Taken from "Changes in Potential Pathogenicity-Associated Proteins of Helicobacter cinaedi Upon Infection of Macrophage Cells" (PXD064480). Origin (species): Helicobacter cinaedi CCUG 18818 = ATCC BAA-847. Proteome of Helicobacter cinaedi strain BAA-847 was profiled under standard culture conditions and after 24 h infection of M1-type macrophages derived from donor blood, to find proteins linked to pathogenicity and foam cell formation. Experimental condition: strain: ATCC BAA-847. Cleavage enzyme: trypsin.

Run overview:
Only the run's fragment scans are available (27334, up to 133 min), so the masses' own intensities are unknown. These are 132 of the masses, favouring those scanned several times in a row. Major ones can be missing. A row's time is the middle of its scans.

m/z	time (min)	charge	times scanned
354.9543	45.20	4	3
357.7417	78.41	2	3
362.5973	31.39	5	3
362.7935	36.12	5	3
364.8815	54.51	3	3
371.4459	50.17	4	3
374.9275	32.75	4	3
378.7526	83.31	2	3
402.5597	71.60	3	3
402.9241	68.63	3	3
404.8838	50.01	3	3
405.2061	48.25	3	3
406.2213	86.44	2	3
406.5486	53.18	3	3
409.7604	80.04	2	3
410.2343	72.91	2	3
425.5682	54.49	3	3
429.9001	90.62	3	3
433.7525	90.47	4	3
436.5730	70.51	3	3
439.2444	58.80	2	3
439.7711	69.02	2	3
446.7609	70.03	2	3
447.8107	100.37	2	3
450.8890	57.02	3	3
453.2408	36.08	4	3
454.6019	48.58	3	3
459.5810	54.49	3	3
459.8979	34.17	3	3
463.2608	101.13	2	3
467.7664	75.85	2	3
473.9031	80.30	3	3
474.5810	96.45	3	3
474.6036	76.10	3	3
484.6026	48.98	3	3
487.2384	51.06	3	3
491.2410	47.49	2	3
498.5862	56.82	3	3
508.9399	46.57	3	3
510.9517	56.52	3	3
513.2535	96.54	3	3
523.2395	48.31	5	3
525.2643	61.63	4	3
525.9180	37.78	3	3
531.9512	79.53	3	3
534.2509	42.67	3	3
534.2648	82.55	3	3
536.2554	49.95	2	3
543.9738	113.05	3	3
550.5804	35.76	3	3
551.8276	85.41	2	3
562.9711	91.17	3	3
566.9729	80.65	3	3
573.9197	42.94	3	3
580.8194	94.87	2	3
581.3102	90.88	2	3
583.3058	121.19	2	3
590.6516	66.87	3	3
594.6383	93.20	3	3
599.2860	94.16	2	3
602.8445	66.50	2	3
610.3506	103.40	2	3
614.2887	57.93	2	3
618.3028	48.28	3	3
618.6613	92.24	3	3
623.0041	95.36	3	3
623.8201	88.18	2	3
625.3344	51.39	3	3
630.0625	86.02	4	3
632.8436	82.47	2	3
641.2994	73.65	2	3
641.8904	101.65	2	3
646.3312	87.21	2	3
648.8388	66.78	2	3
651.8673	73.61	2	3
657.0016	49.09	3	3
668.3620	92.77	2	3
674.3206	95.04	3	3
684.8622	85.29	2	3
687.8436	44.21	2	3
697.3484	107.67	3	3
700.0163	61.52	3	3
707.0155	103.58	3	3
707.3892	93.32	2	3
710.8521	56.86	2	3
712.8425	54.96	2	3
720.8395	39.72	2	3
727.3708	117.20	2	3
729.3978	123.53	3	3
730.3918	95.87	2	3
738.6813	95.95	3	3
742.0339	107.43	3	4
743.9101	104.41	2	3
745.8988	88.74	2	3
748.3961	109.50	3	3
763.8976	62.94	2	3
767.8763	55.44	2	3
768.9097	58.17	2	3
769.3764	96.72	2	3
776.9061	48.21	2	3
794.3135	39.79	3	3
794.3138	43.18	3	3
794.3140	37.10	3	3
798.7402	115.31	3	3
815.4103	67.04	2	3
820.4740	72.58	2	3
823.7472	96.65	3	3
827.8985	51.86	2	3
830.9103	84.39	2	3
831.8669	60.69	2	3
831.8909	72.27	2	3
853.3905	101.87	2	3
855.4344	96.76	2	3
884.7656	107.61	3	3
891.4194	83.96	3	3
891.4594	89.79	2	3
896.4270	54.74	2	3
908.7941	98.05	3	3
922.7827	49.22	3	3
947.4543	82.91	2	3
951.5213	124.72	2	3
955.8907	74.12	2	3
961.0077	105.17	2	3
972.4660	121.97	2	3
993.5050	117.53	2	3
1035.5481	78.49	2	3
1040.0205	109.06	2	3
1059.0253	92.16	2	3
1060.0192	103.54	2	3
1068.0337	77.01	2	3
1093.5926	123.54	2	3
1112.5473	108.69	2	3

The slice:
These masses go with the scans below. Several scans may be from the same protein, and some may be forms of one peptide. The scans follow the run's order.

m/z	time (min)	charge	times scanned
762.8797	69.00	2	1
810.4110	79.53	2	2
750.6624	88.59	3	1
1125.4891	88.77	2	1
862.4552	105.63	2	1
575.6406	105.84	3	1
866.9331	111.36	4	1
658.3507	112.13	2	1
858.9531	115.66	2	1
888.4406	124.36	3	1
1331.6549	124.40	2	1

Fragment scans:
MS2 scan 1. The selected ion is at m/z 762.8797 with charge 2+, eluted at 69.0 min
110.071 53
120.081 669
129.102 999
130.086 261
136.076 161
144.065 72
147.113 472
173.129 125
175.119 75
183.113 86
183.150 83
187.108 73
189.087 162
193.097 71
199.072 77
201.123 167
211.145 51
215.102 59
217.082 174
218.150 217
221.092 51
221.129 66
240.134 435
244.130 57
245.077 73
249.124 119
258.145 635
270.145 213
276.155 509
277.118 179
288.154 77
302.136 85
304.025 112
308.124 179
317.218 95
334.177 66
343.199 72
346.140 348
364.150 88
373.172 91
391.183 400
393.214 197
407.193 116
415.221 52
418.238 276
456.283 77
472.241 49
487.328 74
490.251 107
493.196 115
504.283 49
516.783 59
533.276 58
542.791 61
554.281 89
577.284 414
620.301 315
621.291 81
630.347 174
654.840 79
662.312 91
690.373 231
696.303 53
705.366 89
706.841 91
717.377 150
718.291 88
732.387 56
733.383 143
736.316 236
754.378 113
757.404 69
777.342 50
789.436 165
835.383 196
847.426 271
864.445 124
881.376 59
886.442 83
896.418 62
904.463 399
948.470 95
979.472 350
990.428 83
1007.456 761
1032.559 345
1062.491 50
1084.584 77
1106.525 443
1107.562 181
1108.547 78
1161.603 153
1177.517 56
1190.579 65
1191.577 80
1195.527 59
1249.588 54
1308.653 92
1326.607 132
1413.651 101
Marked peaks: {"147.11": "y1 +K", "276.16": "y2 +E", "391.18": "y3 +D", "490.25": "y4 +V", "577.28": "y5 +S", "690.37": "y6 +I", "789.44": "y7 +V", "904.46": "y8 +D", "1032.56": "y9 +K", "516.78": "y9²⁺", "1161.60": "y10 +E", "654.84": "y11²⁺ +F", "705.37": "y12²⁺ +T", "217.08": "b2 +DT", "364.15": "b3 +F", "493.20": "b4 +E", "621.29": "b5 +K", "736.32": "b6 +D", "835.38": "b7 +V", "948.47": "b8 +I", "1249.59": "b11 +SVD", "129.10": "y1-H2O", "130.09": "y1-NH3", "258.15": "y2-H2O", "373.17": "y3-H2O", "472.24": "y4-H2O", "199.07": "b2-H2O", "346.14": "b3-H2O", "189.09": "a2", "187.11": "internal SV", "215.10": "internal DV", "221.13": "internal TF-CO", "244.13": "internal KD", "245.08": "internal DE", "249.12": "internal TF", "277.12": "internal FE", "302.14": "internal SVD", "343.20": "internal KDV", "415.22": "internal DVIS", "456.28": "internal KDVI", "120.08": "imm F"}
ID: DTFEKDVISVDEK
Est. probability: 90%
Close rivals: nothing close
From: Cytochrome c biogenesis protein (HCBAA847_0117, A0AAI8QFX9)
Likely also present: ISGYVC(+57.02)NLSDGSVR/2 at m/z 763.87, with y1 175.12, b2 201.12, y4 418.24, y6 620.30, y7 733.38, y8 847.43, y9 1007.46, y10 1106.53, y12 1326.61, y13 1413.65

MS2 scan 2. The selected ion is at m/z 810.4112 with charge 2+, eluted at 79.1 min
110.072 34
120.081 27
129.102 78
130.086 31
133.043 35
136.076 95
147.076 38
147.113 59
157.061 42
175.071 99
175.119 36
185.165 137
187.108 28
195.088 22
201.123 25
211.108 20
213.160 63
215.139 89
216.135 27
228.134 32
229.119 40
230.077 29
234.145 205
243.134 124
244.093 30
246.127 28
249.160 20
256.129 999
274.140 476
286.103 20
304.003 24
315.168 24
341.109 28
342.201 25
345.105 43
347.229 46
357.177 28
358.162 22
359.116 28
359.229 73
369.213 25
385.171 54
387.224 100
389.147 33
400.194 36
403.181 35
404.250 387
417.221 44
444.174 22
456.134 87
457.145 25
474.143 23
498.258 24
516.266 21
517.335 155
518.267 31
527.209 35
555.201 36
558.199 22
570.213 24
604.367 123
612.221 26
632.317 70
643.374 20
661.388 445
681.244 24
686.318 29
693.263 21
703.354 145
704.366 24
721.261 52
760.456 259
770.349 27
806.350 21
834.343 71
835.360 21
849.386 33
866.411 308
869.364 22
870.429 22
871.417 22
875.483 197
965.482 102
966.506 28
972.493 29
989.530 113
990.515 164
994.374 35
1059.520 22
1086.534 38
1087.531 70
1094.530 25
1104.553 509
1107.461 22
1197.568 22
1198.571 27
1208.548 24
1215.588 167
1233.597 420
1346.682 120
Marked peaks: -
ID: unknown
Part of the spectrum fits: GHDM(+15.99)TYIC(+57.02)LDNEVYANTGGQR/3 at m/z 810.69, with y1 175.12, b2 195.09, y4 417.22, y5 518.27, b5 558.20, b6 721.26, b7 834.34, y8 866.41, y9 965.48, b8 994.37, y10 1094.53, b9 1107.46

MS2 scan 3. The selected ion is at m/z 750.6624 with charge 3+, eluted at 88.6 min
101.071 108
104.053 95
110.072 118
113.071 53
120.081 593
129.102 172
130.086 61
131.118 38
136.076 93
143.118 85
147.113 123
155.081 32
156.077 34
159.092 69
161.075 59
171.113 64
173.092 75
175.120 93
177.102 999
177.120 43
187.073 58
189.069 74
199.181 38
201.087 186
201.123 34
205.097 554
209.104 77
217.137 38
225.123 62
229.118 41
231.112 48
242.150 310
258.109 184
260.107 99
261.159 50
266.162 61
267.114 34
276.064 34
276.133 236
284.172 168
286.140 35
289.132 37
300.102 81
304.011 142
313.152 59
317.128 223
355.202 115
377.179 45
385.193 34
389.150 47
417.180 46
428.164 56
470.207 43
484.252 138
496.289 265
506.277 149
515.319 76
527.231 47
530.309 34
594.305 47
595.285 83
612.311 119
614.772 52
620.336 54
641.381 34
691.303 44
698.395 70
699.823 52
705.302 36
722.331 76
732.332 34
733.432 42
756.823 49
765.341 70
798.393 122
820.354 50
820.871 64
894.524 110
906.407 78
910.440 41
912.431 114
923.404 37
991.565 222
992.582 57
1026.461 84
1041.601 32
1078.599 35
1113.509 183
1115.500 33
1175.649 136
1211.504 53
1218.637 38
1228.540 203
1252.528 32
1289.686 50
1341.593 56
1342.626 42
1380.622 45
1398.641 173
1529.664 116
Marked peaks: {"147.11": "y1 +K", "284.17": "y2 +H", "484.25": "y4 +EA", "612.31": "y5 +Q", "798.39": "y6 +W", "912.43": "y7 +N", "1113.51": "y9 +SN", "1228.54": "y10 +D", "614.77": "y10²⁺", "1398.64": "y12 +GL", "699.82": "y12²⁺", "765.34": "y13²⁺ +M", "923.40": "y16²⁺ +GMQ", "205.10": "b2 +GF", "276.13": "b3 +A", "129.10": "y1-H2O", "130.09": "y1-NH3", "266.16": "y2-H2O", "594.31": "y5-H2O", "595.29": "y5-NH3", "1211.50": "y10-NH3", "1380.62": "y12-H2O", "691.30": "y12-NH3²⁺", "756.82": "y13-NH3²⁺", "177.10": "a2", "143.12": "internal GL-CO", "161.08": "internal GM-CO", "171.11": "internal GL", "173.09": "internal AE-CO", "187.07": "internal EG", "189.07": "internal GM", "201.09": "internal AE", "201.12": "internal LD-CO", "209.10": "internal AH", "229.12": "internal LD", "258.11": "internal QE", "260.11": "internal MQ", "286.14": "internal GLD", "317.13": "internal GMQ", "389.15": "internal AEGM", "417.18": "internal MGLD", "101.07": "imm Q", "104.05": "imm M", "110.07": "imm H", "120.08": "imm F", "159.09": "imm W"}
ID: GFAEGMQMGLDSNNWQEAHK
Est. probability: 99%
Close rivals: nothing close
From: Cytochrome c biogenesis protein (HCBAA847_0117, A0AAI8QFX9)

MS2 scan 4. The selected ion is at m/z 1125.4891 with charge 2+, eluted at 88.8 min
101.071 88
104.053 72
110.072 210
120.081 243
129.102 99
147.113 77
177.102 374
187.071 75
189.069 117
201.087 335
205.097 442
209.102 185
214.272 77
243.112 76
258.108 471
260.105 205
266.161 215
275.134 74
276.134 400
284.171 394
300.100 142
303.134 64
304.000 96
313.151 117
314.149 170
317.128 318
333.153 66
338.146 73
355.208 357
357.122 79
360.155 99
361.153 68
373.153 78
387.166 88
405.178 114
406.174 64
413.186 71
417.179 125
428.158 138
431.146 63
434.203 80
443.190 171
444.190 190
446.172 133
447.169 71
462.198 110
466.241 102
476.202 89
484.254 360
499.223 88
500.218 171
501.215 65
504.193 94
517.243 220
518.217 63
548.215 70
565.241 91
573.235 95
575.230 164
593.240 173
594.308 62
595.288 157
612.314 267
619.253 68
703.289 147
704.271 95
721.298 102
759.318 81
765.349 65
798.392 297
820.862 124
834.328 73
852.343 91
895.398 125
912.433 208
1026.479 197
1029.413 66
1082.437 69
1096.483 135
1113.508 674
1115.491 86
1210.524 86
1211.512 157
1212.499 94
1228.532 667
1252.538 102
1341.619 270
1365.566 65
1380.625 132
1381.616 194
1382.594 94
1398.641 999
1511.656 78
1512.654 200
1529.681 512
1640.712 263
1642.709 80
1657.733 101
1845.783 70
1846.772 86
The same neutral mass as scan 3, at another charge and at about the same time. Shared peaks include scan 3's y4, y5, y6, y7, y9, y10, y12 and y13²⁺.
Marked peaks: {"147.11": "y1 +K", "284.17": "y2 +H", "355.21": "y3 +A", "484.25": "y4 +E", "612.31": "y5 +Q", "798.39": "y6 +W", "912.43": "y7 +N", "1026.48": "y8 +N", "1113.51": "y9 +S", "1228.53": "y10 +D", "1341.62": "y11 +L", "1398.64": "y12 +G", "1529.68": "y13 +M", "765.35": "y13²⁺", "1657.73": "y14 +Q", "1845.78": "y16 +GM", "205.10": "b2 +GF", "276.13": "b3 +A", "405.18": "b4 +E", "462.20": "b5 +G", "593.24": "b6 +M", "721.30": "b7 +Q", "852.34": "b8 +M", "129.10": "y1-H2O", "266.16": "y2-H2O", "466.24": "y4-H2O", "594.31": "y5-H2O", "595.29": "y5-NH3", "895.40": "y7-NH3", "1096.48": "y9-NH3", "1210.52": "y10-H2O", "1211.51": "y10-NH3", "1380.63": "y12-H2O", "1381.62": "y12-NH3", "1511.66": "y13-H2O", "1512.65": "y13-NH3", "1640.71": "y14-NH3", "820.86": "y14-NH3²⁺", "387.17": "b4-H2O", "444.19": "b5-H2O", "575.23": "b6-H2O", "703.29": "b7-H2O", "704.27": "b7-NH3", "834.33": "b8-H2O", "177.10": "a2", "434.20": "a5", "565.24": "a6", "187.07": "internal EG", "189.07": "internal GM", "201.09": "internal AE", "209.10": "internal AH", "258.11": "internal QE", "260.11": "internal MQ", "317.13": "internal GMQ", "338.15": "internal EAH", "417.18": "internal MGLD", "446.17": "internal EGMQ", "101.07": "imm Q", "104.05": "imm M", "110.07": "imm H", "120.08": "imm F", "1846.77": "y16 M+1"}
ID: GFAEGMQMGLDSNNWQEAHK
Est. probability: 99%
Close rivals: nothing close
From: Cytochrome c biogenesis protein (HCBAA847_0117, A0AAI8QFX9)

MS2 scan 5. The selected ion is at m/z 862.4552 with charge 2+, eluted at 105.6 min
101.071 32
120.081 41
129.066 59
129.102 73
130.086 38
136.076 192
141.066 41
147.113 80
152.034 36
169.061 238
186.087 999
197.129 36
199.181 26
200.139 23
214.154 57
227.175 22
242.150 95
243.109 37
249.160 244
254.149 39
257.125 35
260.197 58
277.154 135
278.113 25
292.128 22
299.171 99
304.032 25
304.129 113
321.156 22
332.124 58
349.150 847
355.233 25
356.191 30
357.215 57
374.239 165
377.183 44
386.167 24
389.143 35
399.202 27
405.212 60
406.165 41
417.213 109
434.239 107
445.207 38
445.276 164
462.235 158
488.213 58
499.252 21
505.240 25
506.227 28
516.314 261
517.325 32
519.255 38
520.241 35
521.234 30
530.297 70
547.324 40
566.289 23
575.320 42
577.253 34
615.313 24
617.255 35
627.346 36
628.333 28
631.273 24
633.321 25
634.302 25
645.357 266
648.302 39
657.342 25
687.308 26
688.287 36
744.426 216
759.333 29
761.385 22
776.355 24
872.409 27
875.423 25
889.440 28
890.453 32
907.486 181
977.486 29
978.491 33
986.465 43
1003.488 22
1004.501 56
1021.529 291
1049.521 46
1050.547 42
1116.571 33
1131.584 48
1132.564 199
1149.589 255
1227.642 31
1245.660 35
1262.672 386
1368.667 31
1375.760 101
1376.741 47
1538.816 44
Marked peaks: {"147.11": "y1 +K", "260.20": "y2 +L", "374.24": "y3 +N", "445.28": "y4 +A", "516.31": "y5 +A", "645.36": "y6 +E", "744.43": "y7 +V", "907.49": "y8 +Y", "1021.53": "y9 +N", "1149.59": "y10 +Q", "1262.67": "y11 +L", "1375.76": "y12 +I", "1538.82": "y13 +Y", "186.09": "b2 +GQ", "349.15": "b3 +Y", "462.24": "b4 +I", "575.32": "b5 +L", "129.10": "y1-H2O", "130.09": "y1-NH3", "357.22": "y3-NH3", "627.35": "y6-H2O", "628.33": "y6-NH3", "890.45": "y8-NH3", "1004.50": "y9-NH3", "1131.58": "y10-H2O", "1132.56": "y10-NH3", "566.29": "y10-H2O²⁺", "169.06": "b2-NH3", "332.12": "b3-NH3", "445.21": "b4-NH3", "321.16": "a3", "434.24": "a4", "547.32": "a5", "199.18": "internal IL-CO", "214.15": "internal LQ-CO", "227.18": "internal IL", "242.15": "internal LQ", "243.11": "internal QN", "249.16": "internal YI-CO", "257.13": "internal AAN", "277.15": "internal YI", "278.11": "internal NY", "292.13": "internal QY", "299.17": "internal ANL", "355.23": "internal ILQ", "356.19": "internal LQN", "377.18": "internal NYV", "386.17": "internal EAAN", "405.21": "internal QYI", "505.24": "internal QNYV", "506.23": "internal NYVE", "519.26": "internal LQNY", "101.07": "imm Q", "136.08": "imm Y"}
ID: GQYILQNYVEAANLK
Est. probability: 99%
Close rivals: nothing close
From: Cytochrome c biogenesis protein (HCBAA847_0117, A0AAI8QFX9)

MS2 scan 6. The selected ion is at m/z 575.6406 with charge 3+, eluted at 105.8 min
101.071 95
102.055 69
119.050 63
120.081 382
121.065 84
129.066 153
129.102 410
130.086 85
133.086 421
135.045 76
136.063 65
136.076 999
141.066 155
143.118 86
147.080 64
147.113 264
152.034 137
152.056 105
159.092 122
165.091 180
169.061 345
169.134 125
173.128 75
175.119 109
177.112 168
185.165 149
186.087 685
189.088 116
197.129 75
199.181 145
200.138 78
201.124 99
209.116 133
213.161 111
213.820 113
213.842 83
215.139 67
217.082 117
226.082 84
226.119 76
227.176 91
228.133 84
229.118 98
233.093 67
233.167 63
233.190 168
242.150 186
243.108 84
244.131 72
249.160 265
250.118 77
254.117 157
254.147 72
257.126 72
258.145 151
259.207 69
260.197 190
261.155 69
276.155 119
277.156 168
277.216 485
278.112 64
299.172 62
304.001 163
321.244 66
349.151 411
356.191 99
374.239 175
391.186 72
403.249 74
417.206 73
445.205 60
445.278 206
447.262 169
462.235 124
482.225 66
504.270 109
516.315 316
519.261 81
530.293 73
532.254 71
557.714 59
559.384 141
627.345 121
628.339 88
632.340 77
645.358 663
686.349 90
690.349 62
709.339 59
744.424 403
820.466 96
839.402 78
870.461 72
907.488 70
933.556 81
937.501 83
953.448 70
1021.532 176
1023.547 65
Marked peaks: {"147.11": "y1 +K", "260.20": "y2 +L", "374.24": "y3 +N", "445.28": "y4 +A", "516.32": "y5 +A", "645.36": "y6 +E", "744.42": "y7 +V", "907.49": "y8 +Y", "1021.53": "y9 +N", "186.09": "b2 +GQ", "349.15": "b3 +Y", "462.24": "b4 +I", "129.10": "y1-H2O", "130.09": "y1-NH3", "627.35": "y6-H2O", "169.06": "b2-NH3", "445.21": "b4-NH3", "686.35": "b6-NH3", "257.13": "internal AAN", "299.17": "internal ANL", "356.19": "internal LQN", "101.07": "imm Q", "102.06": "imm E", "136.08": "imm Y"}
ID: GQYILQNYVEAANLK isolated at M+1
Est. probability: 99%
Close rivals: nothing close
From: Cytochrome c biogenesis protein (HCBAA847_0117, A0AAI8QFX9)

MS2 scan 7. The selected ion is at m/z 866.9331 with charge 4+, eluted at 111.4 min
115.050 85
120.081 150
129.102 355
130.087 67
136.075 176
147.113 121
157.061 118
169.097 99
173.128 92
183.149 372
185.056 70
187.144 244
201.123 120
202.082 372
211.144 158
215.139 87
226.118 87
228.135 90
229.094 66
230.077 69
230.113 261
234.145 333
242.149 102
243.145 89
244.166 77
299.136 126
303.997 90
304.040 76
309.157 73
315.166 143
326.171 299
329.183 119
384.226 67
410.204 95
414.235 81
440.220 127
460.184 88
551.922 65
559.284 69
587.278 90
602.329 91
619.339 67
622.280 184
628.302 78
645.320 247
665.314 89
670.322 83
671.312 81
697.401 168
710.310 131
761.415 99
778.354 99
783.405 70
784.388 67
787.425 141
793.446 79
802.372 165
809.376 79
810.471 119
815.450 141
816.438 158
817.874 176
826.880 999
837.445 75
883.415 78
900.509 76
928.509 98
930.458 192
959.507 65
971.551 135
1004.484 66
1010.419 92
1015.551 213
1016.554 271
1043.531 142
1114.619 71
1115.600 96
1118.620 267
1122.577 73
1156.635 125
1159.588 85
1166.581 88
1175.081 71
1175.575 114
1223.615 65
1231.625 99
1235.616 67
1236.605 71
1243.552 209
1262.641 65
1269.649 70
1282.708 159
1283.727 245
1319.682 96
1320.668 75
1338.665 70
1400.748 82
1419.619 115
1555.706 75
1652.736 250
Marked peaks: {"147.11": "y1 +K", "234.15": "y2 +S", "665.31": "y6", "802.37": "y7 +H", "1243.55": "y11", "622.28": "y11²⁺", "1555.71": "y14 +PNT", "778.35": "y14²⁺", "1652.74": "y15 +P", "826.88": "y15²⁺", "883.42": "y16²⁺ +L", "1004.48": "y18²⁺ +NK", "1175.08": "y21²⁺ +NNL", "1231.63": "y22²⁺ +L", "1338.67": "y24²⁺ +TI", "202.08": "b2 +SN", "299.14": "b3 +P", "1159.59": "b21²⁺", "129.10": "y1-H2O", "130.09": "y1-NH3", "817.87": "y15-H2O²⁺", "1166.58": "y21-NH3²⁺", "185.06": "b2-NH3", "309.16": "internal PPN", "326.17": "internal PLD", "410.20": "internal PPNT", "120.08": "imm F", "1175.58": "y21²⁺ M+1"}
ID: SNPLDNFTILNNLNKLPPNTPTQDHNTTDSK isolated at M+1
Est. probability: 95%
Close rivals: nothing close
From: Transporter (HCBAA847_2008, A0AAI8MPX6)

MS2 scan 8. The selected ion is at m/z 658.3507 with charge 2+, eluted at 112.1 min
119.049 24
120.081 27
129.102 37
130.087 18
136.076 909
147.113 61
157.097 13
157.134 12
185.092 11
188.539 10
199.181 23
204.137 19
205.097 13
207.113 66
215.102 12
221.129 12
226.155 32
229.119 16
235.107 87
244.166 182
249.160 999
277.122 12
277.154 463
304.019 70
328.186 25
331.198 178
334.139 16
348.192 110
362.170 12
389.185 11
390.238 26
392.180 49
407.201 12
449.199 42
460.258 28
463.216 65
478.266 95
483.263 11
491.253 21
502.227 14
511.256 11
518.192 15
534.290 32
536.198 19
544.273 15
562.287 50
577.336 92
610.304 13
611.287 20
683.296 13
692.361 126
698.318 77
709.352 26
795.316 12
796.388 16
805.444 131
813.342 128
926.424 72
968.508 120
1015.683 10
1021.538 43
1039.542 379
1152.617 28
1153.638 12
Marked peaks: {"147.11": "y1 +K", "244.17": "y2 +P", "331.20": "y3 +S", "478.27": "y4 +F", "577.34": "y5 +V", "692.36": "y6 +D", "805.44": "y7 +I", "968.51": "y8 +Y", "1039.54": "y9 +A", "277.15": "b2 +YI", "348.19": "b3 +A", "511.26": "b4 +Y", "129.10": "y1-H2O", "130.09": "y1-NH3", "226.16": "y2-H2O", "460.26": "y4-H2O", "1021.54": "y9-H2O", "249.16": "a2", "483.26": "a4", "157.10": "internal SP-CO", "185.09": "internal SP", "207.11": "internal AY-CO", "215.10": "internal DV", "229.12": "internal ID", "235.11": "internal AY", "328.19": "internal IDV", "362.17": "internal DVF", "392.18": "internal YID", "463.22": "internal AYID", "491.25": "internal YIDV", "120.08": "imm F", "136.08": "imm Y"}
ID: YIAYIDVFSPK
Est. probability: 99%
Close rivals: nothing close
From: Cytochrome c biogenesis protein (HCBAA847_0117, A0AAI8QFX9)

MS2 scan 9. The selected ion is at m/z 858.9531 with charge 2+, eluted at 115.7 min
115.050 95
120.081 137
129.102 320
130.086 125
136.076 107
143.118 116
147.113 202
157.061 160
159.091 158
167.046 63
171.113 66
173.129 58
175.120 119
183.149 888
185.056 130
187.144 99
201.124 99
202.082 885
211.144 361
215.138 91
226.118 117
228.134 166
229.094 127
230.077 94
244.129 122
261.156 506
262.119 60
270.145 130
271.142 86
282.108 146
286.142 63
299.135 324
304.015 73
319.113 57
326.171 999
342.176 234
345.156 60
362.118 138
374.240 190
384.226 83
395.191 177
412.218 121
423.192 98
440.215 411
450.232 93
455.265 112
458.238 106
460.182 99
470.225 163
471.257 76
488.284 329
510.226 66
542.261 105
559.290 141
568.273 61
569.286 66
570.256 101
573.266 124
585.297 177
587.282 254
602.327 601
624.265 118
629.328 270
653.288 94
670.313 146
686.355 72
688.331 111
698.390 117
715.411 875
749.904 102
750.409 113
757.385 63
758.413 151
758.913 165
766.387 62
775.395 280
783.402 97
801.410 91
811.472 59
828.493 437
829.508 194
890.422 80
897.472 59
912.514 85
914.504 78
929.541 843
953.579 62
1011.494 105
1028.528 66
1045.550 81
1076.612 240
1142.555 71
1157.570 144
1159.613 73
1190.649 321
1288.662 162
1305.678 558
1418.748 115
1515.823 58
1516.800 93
Marked peaks: {"147.11": "y1 +K", "261.16": "y2 +N", "374.24": "y3 +L", "488.28": "y4 +N", "602.33": "y5 +N", "715.41": "y6 +L", "828.49": "y7 +I", "929.54": "y8 +T", "1076.61": "y9 +F", "1190.65": "y10 +N", "1305.68": "y11 +D", "1515.82": "y13 +PL", "758.41": "y13²⁺", "202.08": "b2 +SN", "299.14": "b3 +P", "412.22": "b4 +L", "129.10": "y1-H2O", "130.09": "y1-NH3", "244.13": "y2-NH3", "471.26": "y4-NH3", "585.30": "y5-NH3", "698.39": "y6-NH3", "811.47": "y7-NH3", "912.51": "y8-NH3", "1288.66": "y11-NH3", "749.90": "y13-NH3²⁺", "185.06": "b2-NH3", "282.11": "b3-NH3", "395.19": "b4-NH3", "624.27": "b6-NH3", "271.14": "a3", "384.23": "a4", "183.15": "internal PL-CO", "187.14": "internal TI-CO", "211.14": "internal PL", "215.14": "internal TI", "228.13": "internal LN", "229.09": "internal NN", "230.08": "internal DN", "262.12": "internal NF", "326.17": "internal PLD", "342.18": "internal LNN", "440.22": "internal NPLD", "587.28": "internal PLDNF", "688.33": "internal PLDNFT", "120.08": "imm F", "750.41": "y13-NH3²⁺ M+1", "758.91": "y13²⁺ M+1"}
ID: SNPLDNFTILNNLNK
Est. probability: 99%
Close rivals: nothing close
From: Transporter (HCBAA847_2008, A0AAI8MPX6)

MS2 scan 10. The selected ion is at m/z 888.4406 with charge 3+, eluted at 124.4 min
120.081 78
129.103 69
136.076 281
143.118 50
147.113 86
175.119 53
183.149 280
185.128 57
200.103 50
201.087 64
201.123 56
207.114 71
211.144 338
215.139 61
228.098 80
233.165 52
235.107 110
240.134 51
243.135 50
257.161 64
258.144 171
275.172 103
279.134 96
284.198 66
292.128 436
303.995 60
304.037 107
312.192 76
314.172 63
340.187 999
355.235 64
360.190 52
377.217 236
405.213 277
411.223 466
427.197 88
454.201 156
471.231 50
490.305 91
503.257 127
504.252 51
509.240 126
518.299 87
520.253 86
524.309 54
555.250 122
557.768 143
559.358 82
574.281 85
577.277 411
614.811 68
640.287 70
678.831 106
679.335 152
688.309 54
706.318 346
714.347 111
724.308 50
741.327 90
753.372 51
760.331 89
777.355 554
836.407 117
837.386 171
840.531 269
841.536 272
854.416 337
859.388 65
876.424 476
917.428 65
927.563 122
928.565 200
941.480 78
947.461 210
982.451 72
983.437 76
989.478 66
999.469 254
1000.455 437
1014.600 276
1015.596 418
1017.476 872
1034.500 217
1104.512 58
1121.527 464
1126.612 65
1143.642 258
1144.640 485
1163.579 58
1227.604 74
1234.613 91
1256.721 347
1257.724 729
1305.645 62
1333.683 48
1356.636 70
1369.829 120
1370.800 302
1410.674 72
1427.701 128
Marked peaks: {"147.11": "y1 +K", "275.17": "y2 +Q", "520.25": "y4 +NM", "577.28": "y5 +G", "706.32": "y6 +E", "777.36": "y7 +A", "876.42": "y8 +V", "947.46": "y9 +A", "1034.50": "y10 +S", "1121.53": "y11 +S", "1234.61": "y12 +I", "1305.65": "y13 +A", "427.20": "b4", "555.25": "b5 +Q", "741.33": "b6 +W", "854.42": "b7 +L", "1017.48": "b8 +Y", "1227.60": "b10 +PL", "1427.70": "b12 +EA", "129.10": "y1-H2O", "257.16": "y2-H2O", "258.14": "y2-NH3", "688.31": "y6-H2O", "760.33": "y7-NH3", "859.39": "y8-NH3", "509.24": "y10-NH3²⁺", "1104.51": "y11-NH3", "724.31": "b6-NH3", "836.41": "b7-H2O", "837.39": "b7-NH3", "999.47": "b8-H2O", "1000.46": "b8-NH3", "1410.67": "b12-NH3", "989.48": "a8", "314.17": "internal LEA", "340.19": "internal PLE", "411.22": "internal PLEA", "454.20": "internal PNNQ", "524.31": "internal PLEAI", "640.29": "internal PNNQW", "753.37": "internal PNNQWL", "136.08": "imm Y"}
ID: TPNNQWLYPLEAISSAVAEGNMQK isolated at M+2
Est. probability: 99%
Close rivals: nothing close
From: Cytochrome c biogenesis protein (HCBAA847_0117, A0AAI8QFX9)

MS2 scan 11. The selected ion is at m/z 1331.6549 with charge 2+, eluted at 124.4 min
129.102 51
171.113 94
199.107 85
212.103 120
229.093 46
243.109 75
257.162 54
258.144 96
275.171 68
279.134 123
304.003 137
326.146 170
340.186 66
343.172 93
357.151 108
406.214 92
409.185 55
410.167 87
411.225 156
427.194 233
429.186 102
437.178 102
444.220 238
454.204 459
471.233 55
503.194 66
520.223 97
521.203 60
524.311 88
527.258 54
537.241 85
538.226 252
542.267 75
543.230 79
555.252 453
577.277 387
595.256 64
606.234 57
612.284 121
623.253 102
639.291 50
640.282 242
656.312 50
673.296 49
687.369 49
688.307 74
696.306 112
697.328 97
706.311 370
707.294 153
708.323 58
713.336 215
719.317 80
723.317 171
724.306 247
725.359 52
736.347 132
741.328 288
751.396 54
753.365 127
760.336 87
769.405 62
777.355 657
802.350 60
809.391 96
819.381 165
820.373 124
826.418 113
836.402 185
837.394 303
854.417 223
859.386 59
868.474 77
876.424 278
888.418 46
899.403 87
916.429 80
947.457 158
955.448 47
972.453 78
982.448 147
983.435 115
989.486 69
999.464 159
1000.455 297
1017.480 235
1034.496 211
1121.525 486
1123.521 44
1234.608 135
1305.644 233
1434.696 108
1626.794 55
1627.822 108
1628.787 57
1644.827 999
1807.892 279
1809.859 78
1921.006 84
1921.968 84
Marked peaks: {"275.17": "y2 +QK", "406.21": "y3 +M", "577.28": "y5 +GN", "777.36": "y7 +AE", "876.42": "y8 +V", "947.46": "y9 +A", "1034.50": "y10 +S", "1121.53": "y11 +S", "1234.61": "y12 +I", "1305.64": "y13 +A", "1434.70": "y14 +E", "1644.83": "y16 +PL", "1807.89": "y17 +Y", "199.11": "b2 +TP", "427.19": "b4 +NN", "555.25": "b5 +Q", "741.33": "b6 +W", "854.42": "b7 +L", "1017.48": "b8 +Y", "1627.82": "b14", "129.10": "y1-H2O", "257.16": "y2-H2O", "258.14": "y2-NH3", "688.31": "y6-H2O", "760.34": "y7-NH3", "409.19": "b4-H2O", "410.17": "b4-NH3", "537.24": "b5-H2O", "538.23": "b5-NH3", "723.32": "b6-H2O", "724.31": "b6-NH3", "836.40": "b7-H2O", "837.39": "b7-NH3", "999.46": "b8-H2O", "1000.46": "b8-NH3", "171.11": "a2", "527.26": "a5", "713.34": "a6", "826.42": "a7", "989.49": "a8", "212.10": "internal PN", "229.09": "internal NN", "243.11": "internal NQ", "326.15": "internal PNN", "340.19": "internal PLE", "357.15": "internal NNQ", "411.23": "internal PLEA", "429.19": "internal NQW", "454.20": "internal PNNQ", "524.31": "internal PLEAI", "543.23": "internal NNQW", "640.28": "internal PNNQW", "753.37": "internal PNNQWL"}
ID: TPNNQWLYPLEAISSAVAEGNMQK isolated at M+1
Est. probability: 99%
Close rivals: nothing close
From: Cytochrome c biogenesis protein (HCBAA847_0117, A0AAI8QFX9)

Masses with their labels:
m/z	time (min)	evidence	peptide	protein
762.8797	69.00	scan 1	DTFEKDVISVDEK	Cytochrome c biogenesis protein (A0AAI8QFX9)
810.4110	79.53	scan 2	unknown	-
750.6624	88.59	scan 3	GFAEGMQMGLDSNNWQEAHK	Cytochrome c biogenesis protein (A0AAI8QFX9)
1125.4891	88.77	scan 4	GFAEGMQMGLDSNNWQEAHK	Cytochrome c biogenesis protein (A0AAI8QFX9)
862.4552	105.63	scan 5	GQYILQNYVEAANLK	Cytochrome c biogenesis protein (A0AAI8QFX9)
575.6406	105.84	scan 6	GQYILQNYVEAANLK isolated at M+1	Cytochrome c biogenesis protein (A0AAI8QFX9)
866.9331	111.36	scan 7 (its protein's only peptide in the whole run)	SNPLDNFTILNNLNKLPPNTPTQDHNTTDSK isolated at M+1	Transporter (A0AAI8MPX6) (rests on one peptide)
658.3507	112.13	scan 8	YIAYIDVFSPK	Cytochrome c biogenesis protein (A0AAI8QFX9)
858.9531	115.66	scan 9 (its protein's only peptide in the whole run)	SNPLDNFTILNNLNK	Transporter (A0AAI8MPX6) (rests on one peptide)
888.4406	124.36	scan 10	TPNNQWLYPLEAISSAVAEGNMQK isolated at M+2	Cytochrome c biogenesis protein (A0AAI8QFX9)
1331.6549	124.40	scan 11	TPNNQWLYPLEAISSAVAEGNMQK isolated at M+1	Cytochrome c biogenesis protein (A0AAI8QFX9)

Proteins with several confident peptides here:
- Scans 1, 3, 4, 5, 6, 8, 10 and 11: 5 peptides of Cytochrome c biogenesis protein (HCBAA847_0117, A0AAI8QFX9). These scans cover residues 489-514, 520-532, 553-576 and 586-605 of its 952 residues.
- Scans 7 and 9: 2 peptides of Transporter (HCBAA847_2008, A0AAI8MPX6). These scans cover residues 66-96 of its 469 residues.